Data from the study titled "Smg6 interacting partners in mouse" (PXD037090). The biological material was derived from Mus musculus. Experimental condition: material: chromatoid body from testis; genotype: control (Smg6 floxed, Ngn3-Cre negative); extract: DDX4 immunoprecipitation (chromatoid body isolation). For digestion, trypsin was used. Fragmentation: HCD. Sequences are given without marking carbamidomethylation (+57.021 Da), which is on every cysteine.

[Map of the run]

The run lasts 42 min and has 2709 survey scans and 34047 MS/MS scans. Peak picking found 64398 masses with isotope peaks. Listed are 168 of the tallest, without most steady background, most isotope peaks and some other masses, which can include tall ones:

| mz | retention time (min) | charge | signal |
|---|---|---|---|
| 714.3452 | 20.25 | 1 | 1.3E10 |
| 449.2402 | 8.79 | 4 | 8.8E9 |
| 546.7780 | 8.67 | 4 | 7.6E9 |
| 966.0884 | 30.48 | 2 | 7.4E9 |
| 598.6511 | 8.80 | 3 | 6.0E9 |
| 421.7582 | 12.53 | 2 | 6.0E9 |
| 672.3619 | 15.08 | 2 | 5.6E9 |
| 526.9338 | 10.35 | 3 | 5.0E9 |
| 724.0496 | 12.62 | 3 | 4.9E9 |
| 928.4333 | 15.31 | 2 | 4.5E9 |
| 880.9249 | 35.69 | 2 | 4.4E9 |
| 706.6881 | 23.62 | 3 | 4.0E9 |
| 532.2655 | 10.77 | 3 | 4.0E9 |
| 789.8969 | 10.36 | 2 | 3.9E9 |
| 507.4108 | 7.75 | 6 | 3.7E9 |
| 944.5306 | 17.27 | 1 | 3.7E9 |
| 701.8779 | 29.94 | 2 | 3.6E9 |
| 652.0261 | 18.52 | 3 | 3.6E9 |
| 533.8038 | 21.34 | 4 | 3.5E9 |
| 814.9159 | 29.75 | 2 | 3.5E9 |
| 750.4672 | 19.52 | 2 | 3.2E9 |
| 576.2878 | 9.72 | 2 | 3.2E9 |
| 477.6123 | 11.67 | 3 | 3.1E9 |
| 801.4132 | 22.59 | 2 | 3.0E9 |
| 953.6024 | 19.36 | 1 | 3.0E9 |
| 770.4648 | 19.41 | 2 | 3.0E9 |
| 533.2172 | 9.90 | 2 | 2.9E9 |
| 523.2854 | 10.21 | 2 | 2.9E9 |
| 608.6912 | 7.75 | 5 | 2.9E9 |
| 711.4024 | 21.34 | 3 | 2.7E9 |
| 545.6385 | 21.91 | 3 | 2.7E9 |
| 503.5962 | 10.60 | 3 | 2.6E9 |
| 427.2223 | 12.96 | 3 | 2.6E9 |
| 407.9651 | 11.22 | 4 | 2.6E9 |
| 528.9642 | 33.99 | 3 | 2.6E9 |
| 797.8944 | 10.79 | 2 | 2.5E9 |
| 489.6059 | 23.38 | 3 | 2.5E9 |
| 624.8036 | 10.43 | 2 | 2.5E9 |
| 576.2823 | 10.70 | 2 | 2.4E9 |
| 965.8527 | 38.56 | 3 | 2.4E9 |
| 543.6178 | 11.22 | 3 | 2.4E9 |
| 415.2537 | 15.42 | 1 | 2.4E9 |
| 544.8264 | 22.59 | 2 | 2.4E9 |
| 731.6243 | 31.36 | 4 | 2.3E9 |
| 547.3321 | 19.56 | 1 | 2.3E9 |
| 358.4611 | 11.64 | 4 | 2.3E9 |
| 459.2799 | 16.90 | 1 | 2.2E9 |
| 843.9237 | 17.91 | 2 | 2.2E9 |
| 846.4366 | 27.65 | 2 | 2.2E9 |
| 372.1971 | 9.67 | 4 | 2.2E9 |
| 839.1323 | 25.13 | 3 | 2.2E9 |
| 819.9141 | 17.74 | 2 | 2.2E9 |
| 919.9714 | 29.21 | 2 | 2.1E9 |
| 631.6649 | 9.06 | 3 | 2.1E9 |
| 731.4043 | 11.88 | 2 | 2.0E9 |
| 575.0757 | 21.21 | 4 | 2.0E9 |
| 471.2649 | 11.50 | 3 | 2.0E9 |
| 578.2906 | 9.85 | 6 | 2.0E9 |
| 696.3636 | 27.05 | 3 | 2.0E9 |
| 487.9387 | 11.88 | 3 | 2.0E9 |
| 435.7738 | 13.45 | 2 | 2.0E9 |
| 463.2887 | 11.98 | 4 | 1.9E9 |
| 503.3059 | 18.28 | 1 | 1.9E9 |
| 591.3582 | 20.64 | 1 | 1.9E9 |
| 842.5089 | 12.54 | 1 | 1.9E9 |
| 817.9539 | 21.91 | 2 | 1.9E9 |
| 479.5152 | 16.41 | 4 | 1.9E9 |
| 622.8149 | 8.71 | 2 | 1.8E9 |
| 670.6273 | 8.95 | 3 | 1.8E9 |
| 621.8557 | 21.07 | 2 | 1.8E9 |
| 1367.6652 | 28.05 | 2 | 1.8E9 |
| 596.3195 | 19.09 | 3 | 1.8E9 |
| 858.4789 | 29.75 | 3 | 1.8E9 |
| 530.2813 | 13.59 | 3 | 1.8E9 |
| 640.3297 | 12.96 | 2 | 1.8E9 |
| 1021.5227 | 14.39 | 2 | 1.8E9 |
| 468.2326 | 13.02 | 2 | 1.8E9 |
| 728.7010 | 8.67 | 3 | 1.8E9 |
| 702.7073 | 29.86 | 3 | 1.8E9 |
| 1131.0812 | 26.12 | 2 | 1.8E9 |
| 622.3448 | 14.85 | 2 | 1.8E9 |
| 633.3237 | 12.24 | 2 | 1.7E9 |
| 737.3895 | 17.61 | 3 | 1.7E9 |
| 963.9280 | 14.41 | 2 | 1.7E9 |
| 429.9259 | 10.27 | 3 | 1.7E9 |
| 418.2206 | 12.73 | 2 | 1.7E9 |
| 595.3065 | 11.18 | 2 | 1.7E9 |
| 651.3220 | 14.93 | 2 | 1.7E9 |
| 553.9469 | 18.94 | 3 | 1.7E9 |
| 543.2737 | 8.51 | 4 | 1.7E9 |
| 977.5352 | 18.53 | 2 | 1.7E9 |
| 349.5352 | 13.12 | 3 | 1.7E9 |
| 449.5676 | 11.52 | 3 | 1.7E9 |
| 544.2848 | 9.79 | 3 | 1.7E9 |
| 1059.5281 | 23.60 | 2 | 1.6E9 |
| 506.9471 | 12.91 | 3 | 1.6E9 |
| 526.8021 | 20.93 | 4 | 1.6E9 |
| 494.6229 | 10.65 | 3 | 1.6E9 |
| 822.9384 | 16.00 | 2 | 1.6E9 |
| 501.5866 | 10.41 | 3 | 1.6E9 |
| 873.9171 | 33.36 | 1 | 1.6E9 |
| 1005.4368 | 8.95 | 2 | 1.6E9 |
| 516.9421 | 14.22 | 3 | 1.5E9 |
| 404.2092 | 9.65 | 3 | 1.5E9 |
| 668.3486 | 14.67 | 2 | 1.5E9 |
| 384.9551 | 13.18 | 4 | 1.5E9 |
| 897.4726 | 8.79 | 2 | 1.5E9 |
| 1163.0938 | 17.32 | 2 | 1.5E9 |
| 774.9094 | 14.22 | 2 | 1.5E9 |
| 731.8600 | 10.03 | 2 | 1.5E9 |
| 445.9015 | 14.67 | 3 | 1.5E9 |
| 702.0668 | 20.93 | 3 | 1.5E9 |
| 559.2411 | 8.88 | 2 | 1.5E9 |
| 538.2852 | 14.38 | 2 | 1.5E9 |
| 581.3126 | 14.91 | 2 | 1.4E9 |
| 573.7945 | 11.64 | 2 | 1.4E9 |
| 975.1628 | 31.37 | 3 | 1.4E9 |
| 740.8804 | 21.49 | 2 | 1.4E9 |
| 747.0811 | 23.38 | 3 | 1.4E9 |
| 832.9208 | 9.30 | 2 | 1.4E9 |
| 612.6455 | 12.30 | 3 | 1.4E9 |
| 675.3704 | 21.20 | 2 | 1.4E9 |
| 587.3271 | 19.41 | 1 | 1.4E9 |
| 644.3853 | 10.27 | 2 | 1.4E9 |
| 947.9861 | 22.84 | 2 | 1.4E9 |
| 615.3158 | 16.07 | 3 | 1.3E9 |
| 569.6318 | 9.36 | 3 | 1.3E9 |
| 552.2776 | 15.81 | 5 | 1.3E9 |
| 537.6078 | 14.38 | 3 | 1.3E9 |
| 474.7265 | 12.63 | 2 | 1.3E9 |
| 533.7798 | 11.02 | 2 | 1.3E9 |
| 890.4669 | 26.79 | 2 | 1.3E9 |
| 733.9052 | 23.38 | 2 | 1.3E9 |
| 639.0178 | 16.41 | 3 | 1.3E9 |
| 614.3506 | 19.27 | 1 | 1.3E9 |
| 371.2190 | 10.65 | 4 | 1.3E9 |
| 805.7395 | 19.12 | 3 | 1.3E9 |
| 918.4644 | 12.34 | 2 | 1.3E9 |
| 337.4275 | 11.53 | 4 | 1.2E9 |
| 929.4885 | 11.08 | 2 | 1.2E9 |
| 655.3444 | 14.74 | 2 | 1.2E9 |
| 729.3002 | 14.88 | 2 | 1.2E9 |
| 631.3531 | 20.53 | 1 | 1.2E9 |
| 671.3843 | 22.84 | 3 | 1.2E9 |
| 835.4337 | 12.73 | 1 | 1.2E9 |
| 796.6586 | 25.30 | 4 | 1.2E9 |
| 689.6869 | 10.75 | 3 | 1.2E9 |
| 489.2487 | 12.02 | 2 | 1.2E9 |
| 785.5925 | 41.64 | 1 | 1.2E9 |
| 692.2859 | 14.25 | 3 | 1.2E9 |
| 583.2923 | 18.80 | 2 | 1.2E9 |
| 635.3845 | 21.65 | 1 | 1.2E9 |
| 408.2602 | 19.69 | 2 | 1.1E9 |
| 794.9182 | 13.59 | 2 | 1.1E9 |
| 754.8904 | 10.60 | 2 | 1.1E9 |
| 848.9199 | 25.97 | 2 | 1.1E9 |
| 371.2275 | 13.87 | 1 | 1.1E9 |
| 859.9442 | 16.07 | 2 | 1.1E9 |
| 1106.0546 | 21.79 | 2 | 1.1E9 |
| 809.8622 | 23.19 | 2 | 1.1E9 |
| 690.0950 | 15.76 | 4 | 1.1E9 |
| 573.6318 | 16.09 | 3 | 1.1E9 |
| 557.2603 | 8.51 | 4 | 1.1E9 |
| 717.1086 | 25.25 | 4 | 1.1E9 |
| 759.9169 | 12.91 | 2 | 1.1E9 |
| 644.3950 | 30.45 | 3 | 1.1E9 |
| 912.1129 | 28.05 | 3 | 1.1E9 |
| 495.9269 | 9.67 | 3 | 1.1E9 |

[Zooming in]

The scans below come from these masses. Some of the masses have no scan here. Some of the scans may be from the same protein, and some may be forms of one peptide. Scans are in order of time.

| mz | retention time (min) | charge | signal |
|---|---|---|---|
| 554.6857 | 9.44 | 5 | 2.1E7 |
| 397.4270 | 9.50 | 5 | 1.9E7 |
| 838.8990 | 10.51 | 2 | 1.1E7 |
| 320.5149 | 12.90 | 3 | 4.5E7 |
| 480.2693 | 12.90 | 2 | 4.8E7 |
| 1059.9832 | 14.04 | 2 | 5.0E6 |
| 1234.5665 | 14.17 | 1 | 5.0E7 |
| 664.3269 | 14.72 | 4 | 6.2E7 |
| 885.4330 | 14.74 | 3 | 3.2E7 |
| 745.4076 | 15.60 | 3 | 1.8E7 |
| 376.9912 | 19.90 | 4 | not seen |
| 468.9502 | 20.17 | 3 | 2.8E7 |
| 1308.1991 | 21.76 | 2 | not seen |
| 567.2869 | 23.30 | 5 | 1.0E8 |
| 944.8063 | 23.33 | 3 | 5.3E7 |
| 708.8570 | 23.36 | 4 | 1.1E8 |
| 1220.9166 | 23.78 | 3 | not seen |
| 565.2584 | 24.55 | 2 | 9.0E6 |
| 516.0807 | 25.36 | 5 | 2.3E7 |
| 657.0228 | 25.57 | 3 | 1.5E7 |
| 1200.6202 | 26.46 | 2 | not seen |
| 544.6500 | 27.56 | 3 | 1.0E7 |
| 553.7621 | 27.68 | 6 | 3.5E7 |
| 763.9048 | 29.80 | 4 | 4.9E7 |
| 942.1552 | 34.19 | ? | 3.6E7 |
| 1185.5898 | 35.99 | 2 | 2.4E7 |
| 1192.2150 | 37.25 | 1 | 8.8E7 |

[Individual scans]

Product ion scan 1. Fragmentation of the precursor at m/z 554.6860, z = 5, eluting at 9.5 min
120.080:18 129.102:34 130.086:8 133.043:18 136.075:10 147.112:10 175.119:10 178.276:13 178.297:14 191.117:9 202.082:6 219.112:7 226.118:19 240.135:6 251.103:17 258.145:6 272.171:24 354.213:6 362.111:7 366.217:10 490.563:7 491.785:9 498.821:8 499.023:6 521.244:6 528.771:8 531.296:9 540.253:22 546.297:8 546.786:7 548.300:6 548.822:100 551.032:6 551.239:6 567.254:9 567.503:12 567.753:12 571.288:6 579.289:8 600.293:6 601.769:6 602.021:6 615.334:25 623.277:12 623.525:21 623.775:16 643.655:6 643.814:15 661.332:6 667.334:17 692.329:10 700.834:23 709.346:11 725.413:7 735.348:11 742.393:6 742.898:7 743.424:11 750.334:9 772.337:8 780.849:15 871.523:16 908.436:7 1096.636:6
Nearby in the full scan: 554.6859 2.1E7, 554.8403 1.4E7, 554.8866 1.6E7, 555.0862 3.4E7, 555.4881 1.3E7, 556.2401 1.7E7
Peak labels: y9++ at 548.822, y1-H2O at 129.102, y5 at 615.334, b12++ at 700.834, int PQ at 226.118, C(cam) immonium at 133.043, y7 at 871.523, b11++ at 643.814, b13++ at 780.849, y6 at 743.424, y1 at 147.112, y9+++ at 366.217, y8-NH3++ at 491.785, y1-NH3 at 130.086, b13-NH3++ at 772.337, b9++ at 528.771, b10++ at 579.289, y6-H2O at 725.413, y12++ M+1 at 742.898, b3 at 362.111, y9 at 1096.636, y2-H2O at 258.145, y12++ at 742.393, b2 at 202.082, int PQK at 354.213, b5-H2O at 600.293
Proposed sequence: SNCKKPLNNTENCIPQKKPELEK (99%)
Source protein: Cystatin-8 (Cst8, P32766)

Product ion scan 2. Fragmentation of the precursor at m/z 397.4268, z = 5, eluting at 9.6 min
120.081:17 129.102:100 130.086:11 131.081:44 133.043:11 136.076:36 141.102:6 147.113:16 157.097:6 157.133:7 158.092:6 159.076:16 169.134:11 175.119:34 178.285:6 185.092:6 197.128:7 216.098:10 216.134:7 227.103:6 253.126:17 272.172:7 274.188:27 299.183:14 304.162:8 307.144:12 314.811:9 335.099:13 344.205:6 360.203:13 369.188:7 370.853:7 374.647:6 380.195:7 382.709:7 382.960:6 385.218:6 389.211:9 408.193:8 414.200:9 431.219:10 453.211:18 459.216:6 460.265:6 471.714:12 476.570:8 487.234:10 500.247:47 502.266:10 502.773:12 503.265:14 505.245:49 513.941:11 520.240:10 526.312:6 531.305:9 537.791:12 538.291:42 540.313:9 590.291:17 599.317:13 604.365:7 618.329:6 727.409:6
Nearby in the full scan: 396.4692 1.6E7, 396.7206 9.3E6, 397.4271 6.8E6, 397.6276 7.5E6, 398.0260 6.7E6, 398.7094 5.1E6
Peak labels: y1-H2O at 129.102, y4 at 505.245, a2 at 131.081, y4++ at 253.126, y1 at 147.113, b2 at 159.076, int PSKSQA at 599.317, y2 at 307.144, y1-NH3 at 130.086, C(cam) immonium at 133.043, y4-H2O at 487.234, y3 at 408.193, y5 at 618.329
Proposed sequence: SAPSKSQAKPVGVKIPTCK (90%)
Source protein: Activator of 90 kDa heat shock protein ATPase homolog 1 (Ahsa1, Q8BK64)

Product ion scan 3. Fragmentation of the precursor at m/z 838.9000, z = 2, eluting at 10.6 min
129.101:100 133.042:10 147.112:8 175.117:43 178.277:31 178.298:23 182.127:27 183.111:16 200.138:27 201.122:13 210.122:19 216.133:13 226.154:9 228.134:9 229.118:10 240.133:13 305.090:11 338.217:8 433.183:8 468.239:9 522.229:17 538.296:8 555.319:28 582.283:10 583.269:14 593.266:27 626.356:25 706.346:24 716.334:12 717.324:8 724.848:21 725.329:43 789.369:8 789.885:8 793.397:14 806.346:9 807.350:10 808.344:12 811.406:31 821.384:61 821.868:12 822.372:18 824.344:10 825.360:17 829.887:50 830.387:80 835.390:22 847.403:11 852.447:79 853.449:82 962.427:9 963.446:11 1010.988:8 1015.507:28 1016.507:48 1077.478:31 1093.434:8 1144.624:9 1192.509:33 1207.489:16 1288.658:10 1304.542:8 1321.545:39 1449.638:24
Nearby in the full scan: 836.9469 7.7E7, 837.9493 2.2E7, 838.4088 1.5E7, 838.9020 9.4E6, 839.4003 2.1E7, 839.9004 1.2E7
Peak labels: parent-NH3++ at 830.387, parent-H2O++ at 829.887, y12++ at 725.329, y1 at 175.117, y11 at 1321.545, y10 at 1192.509, y9 at 1077.478, y5 at 593.266, a2 at 200.138, y6 at 706.346, y12 at 1449.638, y7 at 835.390, b2-H2O at 210.122, y4 at 522.229, b7-NH3 at 825.360, b5-NH3 at 583.269, y8 at 963.446, b5-H2O at 582.283, b4-NH3 at 468.239, b2 at 228.134, y11-NH3 at 1304.542, b3-H2O at 338.217
Proposed sequence: QVKEDNQEIASMER (99%)
Source protein: Intraflagellar transport protein 74 homolog (Ift74, Q8BKE9)

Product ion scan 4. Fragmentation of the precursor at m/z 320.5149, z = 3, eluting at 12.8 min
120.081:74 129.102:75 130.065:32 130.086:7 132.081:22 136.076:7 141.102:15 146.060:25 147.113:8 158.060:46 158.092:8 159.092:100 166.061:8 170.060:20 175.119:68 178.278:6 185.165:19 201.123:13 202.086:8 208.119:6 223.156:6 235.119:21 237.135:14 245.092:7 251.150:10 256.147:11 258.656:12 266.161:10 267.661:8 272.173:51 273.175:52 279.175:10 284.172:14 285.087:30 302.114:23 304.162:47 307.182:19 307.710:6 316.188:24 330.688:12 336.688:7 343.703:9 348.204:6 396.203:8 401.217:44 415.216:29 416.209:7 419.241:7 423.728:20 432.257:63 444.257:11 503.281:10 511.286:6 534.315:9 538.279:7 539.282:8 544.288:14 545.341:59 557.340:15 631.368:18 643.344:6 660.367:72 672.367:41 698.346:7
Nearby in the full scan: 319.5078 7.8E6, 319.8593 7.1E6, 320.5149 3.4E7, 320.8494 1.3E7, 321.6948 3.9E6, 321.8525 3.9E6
Peak labels: W immonium at 159.092, y5 at 660.367, y1 at 175.119, y3 at 432.257, y4 at 545.341, y4++ at 273.175, a2 at 272.173, y2 at 304.162, y6-NH3++ at 415.216, int WD at 302.114, y6++ at 423.728, y5++ at 330.688, y1-NH3 at 158.092, y5-NH3 at 643.344, y3-NH3++ at 208.119
Proposed sequence: IWDLKER (99%)
Source protein: Pre-mRNA-processing factor 19 (Prpf19, Q99KP6)

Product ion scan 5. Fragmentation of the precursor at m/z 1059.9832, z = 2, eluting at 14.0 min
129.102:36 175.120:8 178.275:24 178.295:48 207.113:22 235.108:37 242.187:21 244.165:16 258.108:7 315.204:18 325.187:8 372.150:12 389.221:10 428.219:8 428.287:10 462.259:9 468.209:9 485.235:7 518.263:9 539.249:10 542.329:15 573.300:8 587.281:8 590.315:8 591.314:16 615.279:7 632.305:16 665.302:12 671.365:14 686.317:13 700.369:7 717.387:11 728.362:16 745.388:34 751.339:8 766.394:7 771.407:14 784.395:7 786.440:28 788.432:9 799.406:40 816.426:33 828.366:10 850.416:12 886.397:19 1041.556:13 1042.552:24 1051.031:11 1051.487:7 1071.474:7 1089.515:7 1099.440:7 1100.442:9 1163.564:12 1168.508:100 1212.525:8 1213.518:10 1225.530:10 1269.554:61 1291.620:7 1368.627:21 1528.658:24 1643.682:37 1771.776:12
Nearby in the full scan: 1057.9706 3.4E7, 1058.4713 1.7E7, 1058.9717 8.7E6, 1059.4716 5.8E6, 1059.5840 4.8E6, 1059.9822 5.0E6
Peak labels: y10 at 1168.508, y11 at 1269.554, y14 at 1643.682, b2 at 235.108, y13 at 1528.658, a2 at 207.113, y12 at 1368.627, y15++ at 886.397, b5 at 591.314, y6 at 665.302, b7 at 850.416, y15 at 1771.776, y7 at 828.366, b5-H2O at 573.300, b6 at 751.339, y1 at 175.120
Proposed sequence: AYIKDCVTPNEYTAACSR (99%)
Source protein: Vacuolar protein sorting-associated protein 28 homolog (Vps28, Q9D1C8)

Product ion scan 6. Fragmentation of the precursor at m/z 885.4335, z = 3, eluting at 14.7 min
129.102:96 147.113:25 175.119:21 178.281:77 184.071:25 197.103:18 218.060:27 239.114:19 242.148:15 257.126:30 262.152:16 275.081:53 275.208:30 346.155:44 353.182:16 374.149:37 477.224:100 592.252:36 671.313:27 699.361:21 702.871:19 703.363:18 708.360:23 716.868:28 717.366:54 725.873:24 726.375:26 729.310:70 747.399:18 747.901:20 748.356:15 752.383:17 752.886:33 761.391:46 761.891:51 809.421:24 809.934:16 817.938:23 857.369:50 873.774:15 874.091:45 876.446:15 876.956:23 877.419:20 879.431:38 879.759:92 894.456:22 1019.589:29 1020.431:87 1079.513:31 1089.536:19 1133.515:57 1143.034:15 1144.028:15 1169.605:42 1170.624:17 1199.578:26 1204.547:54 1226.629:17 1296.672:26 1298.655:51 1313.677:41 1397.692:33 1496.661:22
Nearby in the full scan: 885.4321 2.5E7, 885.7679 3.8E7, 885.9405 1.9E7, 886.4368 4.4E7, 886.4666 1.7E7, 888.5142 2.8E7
Peak labels: y4 at 477.224, parent-NH3+++ at 879.759, y8 at 1020.431, y6 at 729.310, y9 at 1133.515, b12-NH3++ at 717.366, y10 at 1204.547, b13++ M+1 at 761.891, y7 at 857.369, b13++ at 761.391, b11 at 1313.677, parent-H2O+++ at 879.431, y5 at 592.252, b13-NH3++ at 752.886, b2 at 257.126, b12-H2O++ at 716.868, y11++ at 671.313, b12++ M+1 at 726.375, b11-NH3 at 1296.672, y20++ at 1199.578, b12++ at 725.873, b14-NH3++ at 809.421, b14++ at 817.938, y1 at 175.119, b18++ at 1089.536, y4++ at 239.114, b10 at 1226.629, b13-H2O++ at 752.383, b3-NH3 at 353.182, y19++ at 1143.034, int QL at 242.148
Proposed sequence: QQLQTTRQELSHALYQHDAACR (99%)
Source protein: Pre-mRNA-processing factor 19 (Prpf19, Q99KP6)

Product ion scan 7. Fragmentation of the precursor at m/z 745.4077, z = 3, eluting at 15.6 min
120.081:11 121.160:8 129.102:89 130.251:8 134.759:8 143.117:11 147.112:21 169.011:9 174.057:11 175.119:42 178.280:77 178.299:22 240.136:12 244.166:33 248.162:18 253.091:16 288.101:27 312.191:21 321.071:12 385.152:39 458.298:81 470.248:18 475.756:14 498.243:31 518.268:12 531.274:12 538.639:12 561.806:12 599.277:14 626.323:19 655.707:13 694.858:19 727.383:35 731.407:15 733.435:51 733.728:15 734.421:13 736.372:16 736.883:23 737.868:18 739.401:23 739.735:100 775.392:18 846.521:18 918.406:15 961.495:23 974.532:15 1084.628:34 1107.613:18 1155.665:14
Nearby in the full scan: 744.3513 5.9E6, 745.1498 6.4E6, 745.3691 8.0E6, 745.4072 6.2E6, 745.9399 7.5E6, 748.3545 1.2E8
Peak labels: parent-NH3+++ at 739.735, y6 at 733.435, y1 at 175.119, y9 at 1084.628, parent-H2O+++ at 739.401, b12++ at 694.858, b11++ at 626.323, y7 at 846.521, y10 at 1155.665, b9-H2O++ at 531.274, F immonium at 120.081
Proposed sequence: RRPVMSNHTATHILNFALR (90%)
Source protein: Alanine--tRNA ligase, cytoplasmic (Aars1, Q8BGQ7)

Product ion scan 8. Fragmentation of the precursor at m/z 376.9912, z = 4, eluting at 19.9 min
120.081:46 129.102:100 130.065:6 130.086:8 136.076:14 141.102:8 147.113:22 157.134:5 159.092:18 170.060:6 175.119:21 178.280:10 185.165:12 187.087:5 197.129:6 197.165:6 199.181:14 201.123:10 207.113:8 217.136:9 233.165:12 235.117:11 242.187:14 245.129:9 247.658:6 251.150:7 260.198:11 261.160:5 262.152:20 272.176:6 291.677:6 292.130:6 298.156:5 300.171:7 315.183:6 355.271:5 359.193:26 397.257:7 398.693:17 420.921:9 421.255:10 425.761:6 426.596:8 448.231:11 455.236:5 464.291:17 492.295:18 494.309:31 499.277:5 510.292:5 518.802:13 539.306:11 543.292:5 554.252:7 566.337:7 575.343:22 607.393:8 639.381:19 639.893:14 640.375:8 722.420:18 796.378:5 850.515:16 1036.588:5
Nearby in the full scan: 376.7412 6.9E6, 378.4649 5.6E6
Peak labels: y1-H2O at 129.102, y4 at 494.309, y9++ at 575.343, y1 at 147.113, W immonium at 159.092, y6 at 722.420, y11+++ at 464.291, y7 at 850.515, y2-H2O at 242.187, a2 at 199.181, y8++ at 518.802, y2 at 260.198, y10+++ at 426.596, y1-NH3 at 130.086, y5 at 607.393, y9-H2O++ at 566.337, y3 at 397.257, y4++ at 247.658, y7++ at 425.761, y8-NH3++ at 510.292, b3 at 355.271, int IWKD at 543.292, y8 at 1036.588
Proposed sequence: ILKIWKDLPHLK with an M+1 precursor (99%)
Source protein: Long-chain-fatty-acid--CoA ligase ACSBG1 (Acsbg1, Q99PU5)

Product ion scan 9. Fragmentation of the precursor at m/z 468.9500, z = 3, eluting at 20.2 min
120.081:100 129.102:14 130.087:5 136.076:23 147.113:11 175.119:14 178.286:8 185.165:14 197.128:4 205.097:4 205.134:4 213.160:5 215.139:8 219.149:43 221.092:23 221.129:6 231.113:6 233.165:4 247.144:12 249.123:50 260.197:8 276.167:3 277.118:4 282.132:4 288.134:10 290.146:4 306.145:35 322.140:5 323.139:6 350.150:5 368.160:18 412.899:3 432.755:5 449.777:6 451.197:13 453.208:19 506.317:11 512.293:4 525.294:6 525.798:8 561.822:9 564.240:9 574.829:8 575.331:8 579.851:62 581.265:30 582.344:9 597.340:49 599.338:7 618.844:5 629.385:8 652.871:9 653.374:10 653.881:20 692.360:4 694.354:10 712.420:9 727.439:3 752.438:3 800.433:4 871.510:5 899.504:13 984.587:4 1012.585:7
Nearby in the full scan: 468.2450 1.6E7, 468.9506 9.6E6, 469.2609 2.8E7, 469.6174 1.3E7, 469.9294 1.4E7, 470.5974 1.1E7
Peak labels: F immonium at 120.081, y11++ at 579.851, a2 at 219.149, y1-H2O at 129.102, b2 at 247.144, y1 at 147.113, y10++ at 506.317, y12++ at 629.385, y2 at 260.197, y9++ at 449.777, y1-NH3 at 130.087
Proposed sequence: FVFLARPTGGVLK (99%)
Source protein: 8-oxo-dGDP phosphatase NUDT18 (Nudt18, Q3U2V3)

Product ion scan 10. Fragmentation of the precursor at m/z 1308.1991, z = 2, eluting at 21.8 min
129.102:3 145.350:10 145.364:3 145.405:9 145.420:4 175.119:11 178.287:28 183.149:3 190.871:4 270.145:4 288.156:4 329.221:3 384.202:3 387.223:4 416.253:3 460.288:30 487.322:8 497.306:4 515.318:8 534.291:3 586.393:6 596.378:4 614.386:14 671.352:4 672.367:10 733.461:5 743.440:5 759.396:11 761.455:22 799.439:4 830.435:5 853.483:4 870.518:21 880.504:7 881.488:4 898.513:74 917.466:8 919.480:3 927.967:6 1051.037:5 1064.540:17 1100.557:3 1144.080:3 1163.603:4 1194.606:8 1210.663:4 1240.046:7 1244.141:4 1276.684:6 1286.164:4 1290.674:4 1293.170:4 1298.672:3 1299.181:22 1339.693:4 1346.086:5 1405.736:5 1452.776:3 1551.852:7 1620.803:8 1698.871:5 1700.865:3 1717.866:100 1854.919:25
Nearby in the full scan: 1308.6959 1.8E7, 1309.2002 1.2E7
Peak labels: y16 at 1717.866, b8 at 898.513, y4 at 460.288, y17 at 1854.919, b7 at 761.455, parent-H2O++ at 1299.181, a8 at 870.518, y10 at 1064.540, b6 at 614.386, y1 at 175.119, y7 at 759.396, y6 at 672.367, a5 at 487.322, y22++ at 1194.606, y9 at 917.466, b5 at 515.318, y15 at 1620.803, b8-H2O at 880.504, b14 at 1551.852, y12 at 1276.684, y17++ at 927.967, a6 at 586.393, y19++ at 1051.037, y13 at 1405.736, b7-H2O at 743.440, y8 at 830.435, a7 at 733.461, y23++ at 1244.141, b6-H2O at 596.378, int VTSV at 387.223, y11 at 1163.603, int VTS at 288.156, b5-H2O at 497.306, b12 at 1339.693, b8-NH3 at 881.488, int VTS-H2O at 270.145, b11 at 1210.663, b4 at 416.253, y21++ at 1144.080, y16-NH3 at 1700.865, int VFH at 384.202, b13 at 1452.776, y20++ at 1100.557, b3 at 329.221
Proposed sequence: KVTSVVFHPSQELVFSASPDATIR (99%)
Source protein: Pre-mRNA-processing factor 19 (Prpf19, Q99KP6)

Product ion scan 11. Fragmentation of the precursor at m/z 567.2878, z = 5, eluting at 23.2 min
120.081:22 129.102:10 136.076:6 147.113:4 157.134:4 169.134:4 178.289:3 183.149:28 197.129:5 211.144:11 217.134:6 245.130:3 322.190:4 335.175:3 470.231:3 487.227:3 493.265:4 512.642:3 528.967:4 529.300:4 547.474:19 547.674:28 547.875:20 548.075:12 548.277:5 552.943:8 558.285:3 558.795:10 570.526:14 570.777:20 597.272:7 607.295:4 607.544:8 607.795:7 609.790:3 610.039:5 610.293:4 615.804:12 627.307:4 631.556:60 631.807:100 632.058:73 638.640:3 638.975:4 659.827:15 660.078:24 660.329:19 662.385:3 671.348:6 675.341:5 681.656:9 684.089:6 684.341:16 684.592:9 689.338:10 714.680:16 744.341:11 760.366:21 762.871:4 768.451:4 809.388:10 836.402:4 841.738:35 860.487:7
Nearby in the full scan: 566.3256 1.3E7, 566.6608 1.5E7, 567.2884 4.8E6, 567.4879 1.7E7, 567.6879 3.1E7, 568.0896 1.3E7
Peak labels: y20+++ at 841.738, y22^5 M+1 at 547.674, F immonium at 120.081, y18+++ at 760.366, y22^5 M+2 at 547.875, y22^5 at 547.474, y17+++ at 714.680, y22^5 M+3 at 548.075, y19+++ at 809.388, y16+++ at 681.656, y13+++ at 552.943, b2 at 197.129, a2 at 169.134, y15+++ M+1 at 638.975, y7++ at 493.265, y15+++ at 638.640
Proposed sequence: VPLPFHVEQEAREGEEWERELPR (90%)
Source protein: thioredoxin-dependent peroxiredoxin (Prdx4, B1AZS9)
Looks chimeric with: ALSQRDPPHNNFFFFDGMK/4 at m/z 567.77, with y1 at 147.113, y3 at 335.175, y5 at 597.272, b6 at 671.348, y6 at 744.341

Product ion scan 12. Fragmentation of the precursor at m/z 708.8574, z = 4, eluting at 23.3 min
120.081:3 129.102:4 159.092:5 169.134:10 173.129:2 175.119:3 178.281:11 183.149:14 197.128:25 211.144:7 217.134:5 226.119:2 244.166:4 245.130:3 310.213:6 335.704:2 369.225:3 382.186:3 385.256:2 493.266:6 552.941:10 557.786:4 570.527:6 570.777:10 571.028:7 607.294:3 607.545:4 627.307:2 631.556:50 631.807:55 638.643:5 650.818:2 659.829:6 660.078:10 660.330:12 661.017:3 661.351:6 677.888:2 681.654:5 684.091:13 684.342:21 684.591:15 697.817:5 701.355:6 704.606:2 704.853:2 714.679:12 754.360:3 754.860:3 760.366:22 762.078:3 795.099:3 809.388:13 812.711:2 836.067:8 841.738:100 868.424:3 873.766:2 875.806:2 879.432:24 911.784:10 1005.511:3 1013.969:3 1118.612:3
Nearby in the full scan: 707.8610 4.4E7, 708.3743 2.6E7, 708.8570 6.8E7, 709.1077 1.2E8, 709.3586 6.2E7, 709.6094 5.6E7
Same neutral mass as scan 11, at another charge and at about the same time. Shared peaks include scan 11's y7++, y13+++, y15+++, y16+++, y17+++, y18+++, y19+++ and y20+++.
Peak labels: y20+++ at 841.738, y20++++ M+1 at 631.807, y20++++ at 631.556, b2 at 197.128, y21+++ at 879.432, y18+++ at 760.366, y22++++ M+1 at 684.342, y22++++ M+2 at 684.591, int PL-CO at 183.149, y22++++ at 684.091, y19+++ at 809.388, y17+++ at 714.679, y21++++ M+2 at 660.330, a2 at 169.134, y22+++ at 911.784, y13+++ at 552.941, y21++++ M+1 at 660.078, int PL at 211.144, y21++++ at 659.829, y7++ at 493.266, b3 at 310.213, y16+++ at 681.654, y15+++ at 638.643, W immonium at 159.092, int PF-CO at 217.134, y8++ at 557.786, int PFH at 382.186, y1 at 175.119, int PF at 245.130, F immonium at 120.081, y3 at 385.256, y5++ at 335.704, parent-NH3++++ M+1 at 704.853, y10++ at 650.818, parent-NH3++++ at 704.606
Proposed sequence: VPLPFHVEQEAREGEEWERELPR (99%)
Source protein: thioredoxin-dependent peroxiredoxin (Prdx4, B1AZS9)

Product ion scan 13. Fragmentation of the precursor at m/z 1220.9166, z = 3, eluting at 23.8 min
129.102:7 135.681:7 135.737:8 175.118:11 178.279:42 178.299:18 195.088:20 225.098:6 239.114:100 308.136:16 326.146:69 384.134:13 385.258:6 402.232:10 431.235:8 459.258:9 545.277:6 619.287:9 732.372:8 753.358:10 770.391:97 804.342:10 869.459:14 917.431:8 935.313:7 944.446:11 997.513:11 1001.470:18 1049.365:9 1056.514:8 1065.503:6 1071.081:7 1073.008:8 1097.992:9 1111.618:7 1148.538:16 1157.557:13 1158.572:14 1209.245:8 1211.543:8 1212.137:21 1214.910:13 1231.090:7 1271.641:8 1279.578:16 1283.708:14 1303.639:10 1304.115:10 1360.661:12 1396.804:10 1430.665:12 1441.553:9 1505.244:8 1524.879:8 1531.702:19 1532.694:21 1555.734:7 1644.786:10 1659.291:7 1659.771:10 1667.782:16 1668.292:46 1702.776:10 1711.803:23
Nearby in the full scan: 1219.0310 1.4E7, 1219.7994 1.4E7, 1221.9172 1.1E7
Peak labels: b2 at 239.114, y7 at 770.391, b3 at 326.146, y30++ at 1668.292, y31++ at 1711.803, y13 M+1 at 1532.694, y13 at 1531.702, b3-H2O at 308.136, y8 at 869.459, parent-H2O+++ at 1214.910, y10 at 1157.557, y12 at 1430.665, y24++ at 1360.661, y1 at 175.118, y9 at 997.513, y14 at 1644.786, y23++ at 1304.115, y30-NH3++ at 1659.771, y31-H2O++ at 1702.776, y7-NH3 at 753.358, b20-H2O++ at 1056.514, y4 at 431.235, y19++ at 1073.008, y30-H2O++ at 1659.291, y28++ at 1555.734, b20++ at 1065.503, y5 at 545.277, int HS at 225.098
Proposed sequence: THSPQTSAMLFTVDN[Deamidated]EAGKITCLCQVPQNAANR (90%)
Source protein: Alanine--tRNA ligase, cytoplasmic (Aars1, Q8BGQ7)

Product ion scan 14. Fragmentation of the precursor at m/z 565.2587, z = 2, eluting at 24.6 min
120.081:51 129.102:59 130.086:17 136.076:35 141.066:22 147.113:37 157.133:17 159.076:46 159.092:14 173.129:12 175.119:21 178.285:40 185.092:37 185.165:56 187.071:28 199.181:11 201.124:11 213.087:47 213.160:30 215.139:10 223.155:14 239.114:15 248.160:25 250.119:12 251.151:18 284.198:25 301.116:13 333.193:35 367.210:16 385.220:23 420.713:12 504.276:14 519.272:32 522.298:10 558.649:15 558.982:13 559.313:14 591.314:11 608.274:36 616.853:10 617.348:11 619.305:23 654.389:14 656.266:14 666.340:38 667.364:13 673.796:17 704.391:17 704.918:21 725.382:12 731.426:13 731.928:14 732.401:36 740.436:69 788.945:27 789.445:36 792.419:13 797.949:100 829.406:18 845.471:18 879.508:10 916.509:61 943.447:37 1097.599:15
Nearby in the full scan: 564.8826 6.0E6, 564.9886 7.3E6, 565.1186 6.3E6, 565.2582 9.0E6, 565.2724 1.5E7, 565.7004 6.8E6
Peak labels: y1-H2O at 129.102, F immonium at 120.081, a2 at 159.076, y4 at 666.340, y1 at 147.113, y6 at 943.447, y2 at 333.193, Y immonium at 136.076, y3 at 519.272, b2 at 187.071, y5 at 829.406, y1-NH3 at 130.086, W immonium at 159.092, b3 at 301.116
Proposed sequence: GENYFWWK (99%)
Source protein: 8-oxo-dGDP phosphatase NUDT18 (Nudt18, Q3U2V3)

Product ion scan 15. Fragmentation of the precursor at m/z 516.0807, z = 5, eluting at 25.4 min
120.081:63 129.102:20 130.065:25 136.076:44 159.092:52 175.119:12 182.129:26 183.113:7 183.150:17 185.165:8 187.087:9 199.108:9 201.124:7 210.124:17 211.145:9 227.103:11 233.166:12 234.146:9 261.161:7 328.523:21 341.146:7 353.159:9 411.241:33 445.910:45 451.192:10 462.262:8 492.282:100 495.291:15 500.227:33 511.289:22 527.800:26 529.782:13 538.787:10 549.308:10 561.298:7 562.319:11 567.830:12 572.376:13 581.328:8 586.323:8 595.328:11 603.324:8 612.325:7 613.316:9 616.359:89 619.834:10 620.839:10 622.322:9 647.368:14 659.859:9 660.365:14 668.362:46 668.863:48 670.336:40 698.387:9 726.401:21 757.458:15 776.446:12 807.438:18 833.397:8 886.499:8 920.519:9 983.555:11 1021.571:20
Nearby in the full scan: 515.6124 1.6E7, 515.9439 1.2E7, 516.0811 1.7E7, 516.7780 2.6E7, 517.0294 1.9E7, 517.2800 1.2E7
Peak labels: none made
Proposed sequence: no reliable match
Seems to contain ions of: HSQFIGYPITLFVEKER/4 at m/z 516.78, with y1 at 175.119, b3 at 353.159, b4 at 500.227, y4 at 561.298, y5 at 660.365, b6 at 670.336, y6 at 807.438, b7 at 833.397, y7 at 920.519, y8 at 1021.571

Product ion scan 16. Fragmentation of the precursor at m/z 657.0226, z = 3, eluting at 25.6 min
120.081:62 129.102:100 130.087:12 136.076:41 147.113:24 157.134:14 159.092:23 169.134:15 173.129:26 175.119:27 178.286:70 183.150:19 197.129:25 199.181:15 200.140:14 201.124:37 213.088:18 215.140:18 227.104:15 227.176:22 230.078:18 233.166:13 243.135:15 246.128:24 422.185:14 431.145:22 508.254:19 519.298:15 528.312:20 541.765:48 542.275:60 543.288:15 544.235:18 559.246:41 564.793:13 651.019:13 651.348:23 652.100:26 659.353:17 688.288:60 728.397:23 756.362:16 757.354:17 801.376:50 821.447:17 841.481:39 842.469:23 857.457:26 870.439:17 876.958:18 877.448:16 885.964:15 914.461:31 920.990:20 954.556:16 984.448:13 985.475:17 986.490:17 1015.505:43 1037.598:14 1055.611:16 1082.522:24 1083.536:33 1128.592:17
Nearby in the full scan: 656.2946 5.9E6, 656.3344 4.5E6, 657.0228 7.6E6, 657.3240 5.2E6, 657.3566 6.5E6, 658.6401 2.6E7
Peak labels: y5 at 688.288, y6 at 801.376, y8 at 1015.505, y4 at 559.246, b8 at 841.481, y7 at 914.461, y1 at 175.119, b7 at 728.397, parent-NH3+++ at 651.348, b10++ at 528.312, y16++ at 920.990, y8++ at 508.254, y15-NH3++ at 876.958, y14++ at 821.447, y9 at 1128.592, b10 at 1055.611, b9 at 954.556, b10-H2O++ at 519.298, y3 at 422.185, b10-H2O at 1037.598, b2 at 200.140, parent-H2O+++ at 651.019, y9++ at 564.793
Proposed sequence: KAQIEASIITLLEHCSR (99%)
Source protein: Intraflagellar transport protein 74 homolog (Ift74, Q8BKE9)

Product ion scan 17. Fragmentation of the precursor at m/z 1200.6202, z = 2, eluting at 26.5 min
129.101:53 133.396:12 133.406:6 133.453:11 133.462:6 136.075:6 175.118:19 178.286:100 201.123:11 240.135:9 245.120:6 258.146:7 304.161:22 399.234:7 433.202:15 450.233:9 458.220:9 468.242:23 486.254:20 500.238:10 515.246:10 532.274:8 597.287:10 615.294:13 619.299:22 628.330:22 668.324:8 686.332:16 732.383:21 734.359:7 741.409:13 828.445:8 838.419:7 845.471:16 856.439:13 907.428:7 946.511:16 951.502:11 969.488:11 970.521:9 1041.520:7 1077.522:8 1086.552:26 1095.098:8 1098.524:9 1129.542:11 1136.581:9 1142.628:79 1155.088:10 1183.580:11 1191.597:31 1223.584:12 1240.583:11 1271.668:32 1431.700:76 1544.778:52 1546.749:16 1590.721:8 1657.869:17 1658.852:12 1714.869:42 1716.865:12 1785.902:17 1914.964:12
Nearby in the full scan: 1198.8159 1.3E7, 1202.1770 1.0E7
Peak labels: y10 at 1142.628, y12 at 1431.700, y13 at 1544.778, y15 at 1714.869, y11 at 1271.668, parent-H2O++ at 1191.597, y19++ at 1086.552, b4-H2O at 468.242, y5 at 619.299, y2 at 304.161, y6 at 732.383, b4 at 486.254, y1 at 175.118, y16 at 1785.902, y14 at 1657.869, y8 at 946.511, b6 at 686.332, y7 at 845.471, y3 at 433.202, b5 at 615.294, b8 at 856.439, y17 at 1914.964, b10 at 1129.542, b11-H2O at 1240.583, b9-H2O at 951.502, a2 at 201.123, b5-H2O at 597.287, y4-NH3 at 515.246, int KEEA at 458.220, y4 at 532.274, y7-NH3 at 828.445, b6-H2O at 668.324, b8-H2O at 838.419
Proposed sequence: EVKEEAGLLCEPVTLLSVEER (99%)
Source protein: 8-oxo-dGDP phosphatase NUDT18 (Nudt18, Q3U2V3)

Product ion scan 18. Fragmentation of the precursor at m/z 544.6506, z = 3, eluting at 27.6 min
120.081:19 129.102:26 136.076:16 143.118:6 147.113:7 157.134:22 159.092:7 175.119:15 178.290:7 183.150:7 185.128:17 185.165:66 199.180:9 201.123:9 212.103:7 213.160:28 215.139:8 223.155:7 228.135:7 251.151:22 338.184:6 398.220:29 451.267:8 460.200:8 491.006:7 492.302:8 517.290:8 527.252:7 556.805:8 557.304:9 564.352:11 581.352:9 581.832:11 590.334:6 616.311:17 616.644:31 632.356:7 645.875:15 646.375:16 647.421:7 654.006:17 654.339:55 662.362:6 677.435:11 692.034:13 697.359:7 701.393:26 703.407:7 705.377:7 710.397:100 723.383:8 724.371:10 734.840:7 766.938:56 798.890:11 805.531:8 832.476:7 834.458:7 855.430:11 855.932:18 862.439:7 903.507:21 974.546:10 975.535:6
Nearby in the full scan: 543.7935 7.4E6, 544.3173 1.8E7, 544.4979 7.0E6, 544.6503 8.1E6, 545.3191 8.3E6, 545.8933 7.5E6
Peak labels: y11++ at 710.397, a2 at 185.165, y12++ at 766.938, b2 at 213.160, y11-H2O++ at 701.393, y10++ M+1 at 646.375, Y immonium at 136.076, y10++ at 645.875, y1 at 175.119, y4 at 564.352, y5 at 677.435, y9++ at 581.352, y3 at 451.267, y6 at 805.531, y2 at 338.184
Proposed sequence: VLEEDLQKLLLYR (99%)
Source protein: 8-oxo-dGDP phosphatase NUDT18 (Nudt18, Q3U2V3)

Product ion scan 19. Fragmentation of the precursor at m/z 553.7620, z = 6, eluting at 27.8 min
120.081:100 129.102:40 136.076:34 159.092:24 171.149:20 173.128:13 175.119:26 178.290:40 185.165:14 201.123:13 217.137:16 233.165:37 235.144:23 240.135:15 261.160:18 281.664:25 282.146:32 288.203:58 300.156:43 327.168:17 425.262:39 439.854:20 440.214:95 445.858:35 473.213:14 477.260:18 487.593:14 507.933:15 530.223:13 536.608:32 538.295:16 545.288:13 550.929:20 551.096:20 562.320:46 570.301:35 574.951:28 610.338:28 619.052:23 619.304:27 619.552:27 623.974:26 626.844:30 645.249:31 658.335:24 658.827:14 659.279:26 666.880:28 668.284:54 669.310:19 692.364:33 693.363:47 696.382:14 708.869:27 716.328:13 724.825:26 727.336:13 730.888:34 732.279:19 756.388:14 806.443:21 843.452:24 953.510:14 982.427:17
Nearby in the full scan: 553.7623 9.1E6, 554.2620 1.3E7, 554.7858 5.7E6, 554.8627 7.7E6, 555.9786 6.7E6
Peak labels: F immonium at 120.081, y2 at 288.203, b11++ at 668.284, y5 at 693.363, y4 at 562.320, y3 at 425.262, int LF-CO at 233.165, b11+++ at 445.858, y8++ at 570.301, y10++ at 692.364, y12+++ at 536.608, b5 at 645.249, y9++ at 626.844, y13+++ at 574.951, y1 at 175.119, b12++ at 724.825, y14+++ at 623.974, b11-H2O++ at 659.279, y4++ at 281.664, W immonium at 159.092, y6 at 806.443, parent-NH3^6 at 550.929, parent-NH3^6 M+1 at 551.096, b6 at 732.279, int LF at 261.160, y7++ at 477.260, b8 at 982.427, y7 at 953.510, int SL at 201.123, b4 at 530.223, int SL-CO at 173.128
Proposed sequence: ERDEDSLHHTDLFDSHMLWFLMHHLR (99%)
Source protein: DDB1- and CUL4-associated factor 8 (Dcaf8, Q8N7N5)

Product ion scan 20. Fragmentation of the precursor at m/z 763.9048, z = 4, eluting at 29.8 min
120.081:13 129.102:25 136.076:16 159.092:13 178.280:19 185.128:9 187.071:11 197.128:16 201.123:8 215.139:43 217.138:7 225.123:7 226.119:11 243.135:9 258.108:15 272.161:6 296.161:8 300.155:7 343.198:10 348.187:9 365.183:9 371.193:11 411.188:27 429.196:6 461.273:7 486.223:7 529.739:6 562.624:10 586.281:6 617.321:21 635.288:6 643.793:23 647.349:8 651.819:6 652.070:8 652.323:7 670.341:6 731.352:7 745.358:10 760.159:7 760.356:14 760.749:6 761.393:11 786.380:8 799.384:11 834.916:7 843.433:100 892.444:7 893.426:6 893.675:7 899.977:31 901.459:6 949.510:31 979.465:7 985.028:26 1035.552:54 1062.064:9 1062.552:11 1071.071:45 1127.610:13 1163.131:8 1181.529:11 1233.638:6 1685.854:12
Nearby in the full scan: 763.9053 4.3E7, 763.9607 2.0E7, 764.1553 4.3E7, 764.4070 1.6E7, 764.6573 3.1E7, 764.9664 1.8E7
Peak labels: y13++ at 843.433, y17++ at 1035.552, y18++ at 1071.071, a2 at 215.139, y15++ at 949.510, y14++ at 899.977, b4-H2O at 411.188, y16++ at 985.028, y1-H2O at 129.102, int EQ at 258.108, W immonium at 159.092, y19++ at 1127.610, y13 at 1685.854, int AD at 187.071, int LGEA at 371.193, b8 at 799.384, int PQ at 226.119, y18-NH3++ at 1062.552, y13+++ at 562.624, int ATAV at 343.198, b2 at 243.135, y18-H2O++ at 1062.064, int IA at 185.128, b3-H2O at 296.161, y20++ at 1163.131, int IAD at 300.155, y13-NH3++ at 834.916, b2-H2O at 225.123, b4 at 429.196, int TAV at 272.161
Proposed sequence: EIADLGEALATAVIPQWQKDEQRETLK (90%)
Source protein: Alanine--tRNA ligase, cytoplasmic (Aars1, Q8BGQ7)

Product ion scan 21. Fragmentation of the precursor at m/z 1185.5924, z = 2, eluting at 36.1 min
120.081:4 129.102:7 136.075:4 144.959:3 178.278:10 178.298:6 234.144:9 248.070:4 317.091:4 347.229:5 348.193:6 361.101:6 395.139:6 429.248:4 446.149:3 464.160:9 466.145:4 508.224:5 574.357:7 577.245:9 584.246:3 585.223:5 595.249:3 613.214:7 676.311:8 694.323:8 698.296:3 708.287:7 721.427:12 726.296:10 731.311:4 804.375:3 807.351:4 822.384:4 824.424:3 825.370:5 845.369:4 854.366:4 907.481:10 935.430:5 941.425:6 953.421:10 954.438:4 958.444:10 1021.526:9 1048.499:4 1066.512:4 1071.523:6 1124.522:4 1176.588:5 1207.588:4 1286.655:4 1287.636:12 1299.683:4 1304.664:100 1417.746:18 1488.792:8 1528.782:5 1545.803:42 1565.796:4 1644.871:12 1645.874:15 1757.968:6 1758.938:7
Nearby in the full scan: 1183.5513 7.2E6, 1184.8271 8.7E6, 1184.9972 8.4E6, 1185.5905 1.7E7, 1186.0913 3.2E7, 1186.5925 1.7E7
Peak labels: y11 at 1304.664, y14 at 1545.803, y12 at 1417.746, y15 M+1 at 1645.874, y15 at 1644.871, y11-NH3 at 1287.636, y6 at 721.427, b6 at 726.296, y8 at 907.481, b9 at 953.421, y2 at 234.144, y9 at 1021.526, y13 at 1488.792, b6-H2O at 708.287, y1-H2O at 129.102, b5 at 613.214, y5 at 574.357, b3-H2O at 361.101, int SFL at 348.193, y16 at 1757.968, int CSF at 395.139, b7 at 825.370, y3 at 347.229, int CSFL at 508.224, y14-NH3 at 1528.782, parent-H2O++ at 1176.588, int PWNGEF at 731.311, b10 at 1066.512, int SC at 248.070, F immonium at 120.081, b10-H2O at 1048.499, y10 at 1207.588, b7-H2O at 807.351, b4 at 466.145, y11-H2O at 1286.655, a6 at 698.296, int PWNGE at 584.246
Proposed sequence: MSCSFLVGALPWNGEFNLLSK (90%)
Source protein: Cystatin-8 (Cst8, P32766)

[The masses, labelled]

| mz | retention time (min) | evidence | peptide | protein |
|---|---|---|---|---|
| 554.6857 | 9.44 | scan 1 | SNCKKPLNNTENCIPQKKPELEK | Cst8 |
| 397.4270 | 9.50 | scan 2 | SAPSKSQAKPVGVKIPTCK | Ahsa1 |
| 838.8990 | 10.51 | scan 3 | QVKEDNQEIASMER | Ift74 |
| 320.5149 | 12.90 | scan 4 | IWDLKER | Prpf19 |
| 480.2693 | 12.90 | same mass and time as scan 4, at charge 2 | IWDLKER | Prpf19 |
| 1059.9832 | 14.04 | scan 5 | AYIKDCVTPNEYTAACSR | Vps28 |
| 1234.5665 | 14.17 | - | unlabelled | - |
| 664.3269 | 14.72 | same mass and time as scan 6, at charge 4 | QQLQTTRQELSHALYQHDAACR | Prpf19 |
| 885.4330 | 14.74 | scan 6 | QQLQTTRQELSHALYQHDAACR | Prpf19 |
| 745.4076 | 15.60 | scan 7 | RRPVMSNHTATHILNFALR | Aars1 |
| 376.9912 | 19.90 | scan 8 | ILKIWKDLPHLK with an M+1 precursor | Acsbg1 |
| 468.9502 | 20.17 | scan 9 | FVFLARPTGGVLK | Nudt18 |
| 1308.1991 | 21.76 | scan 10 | KVTSVVFHPSQELVFSASPDATIR | Prpf19 |
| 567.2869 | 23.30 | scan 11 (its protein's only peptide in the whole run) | VPLPFHVEQEAREGEEWERELPR | Prdx4 (rests on one peptide) |
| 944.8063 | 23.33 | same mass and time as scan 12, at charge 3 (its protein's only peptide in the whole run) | VPLPFHVEQEAREGEEWERELPR | Prdx4 (rests on one peptide) |
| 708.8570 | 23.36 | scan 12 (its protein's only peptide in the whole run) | VPLPFHVEQEAREGEEWERELPR | Prdx4 (rests on one peptide) |
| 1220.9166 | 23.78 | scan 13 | THSPQTSAMLFTVDN[Deamidated]EAGKITCLCQVPQNAANR | Aars1 |
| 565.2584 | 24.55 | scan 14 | GENYFWWK | Nudt18 |
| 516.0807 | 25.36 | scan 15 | unlabelled | - |
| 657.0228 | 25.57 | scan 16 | KAQIEASIITLLEHCSR | Ift74 |
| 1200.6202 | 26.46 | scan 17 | EVKEEAGLLCEPVTLLSVEER | Nudt18 |
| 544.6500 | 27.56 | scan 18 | VLEEDLQKLLLYR | Nudt18 |
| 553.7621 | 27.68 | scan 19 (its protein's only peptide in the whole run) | ERDEDSLHHTDLFDSHMLWFLMHHLR | Dcaf8 (rests on one peptide) |
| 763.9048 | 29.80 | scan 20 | EIADLGEALATAVIPQWQKDEQRETLK | Aars1 |
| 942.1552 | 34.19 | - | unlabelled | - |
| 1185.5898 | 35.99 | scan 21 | MSCSFLVGALPWNGEFNLLSK | Cst8 |
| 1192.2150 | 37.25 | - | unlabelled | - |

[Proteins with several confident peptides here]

- Scans 1 and 21: 2 peptides of Cystatin-8 (Cst8, P32766). These scans cover residues 93-115 and 117-137 of its 142 residues.
- Scans 3 and 16: 2 peptides of Intraflagellar transport protein 74 homolog (Ift74, Q8BKE9). These scans cover residues 311-324 and 386-402 of its 600 residues.
- Scans 4, 6 and 10: 3 peptides of Pre-mRNA-processing factor 19 (Prpf19, Q99KP6). These scans cover residues 94-115, 266-289 and 376-382 of its 504 residues.
- Scans 7, 13 and 20: 3 peptides of Alanine--tRNA ligase, cytoplasmic (Aars1, Q8BGQ7). These scans cover residues 598-616, 794-820 and 880-912 of its 968 residues.
- Scans 9, 14, 17 and 18: 4 peptides of 8-oxo-dGDP phosphatase NUDT18 (Nudt18, Q3U2V3). These scans cover residues 91-111, 118-130 and 292-312 of its 323 residues.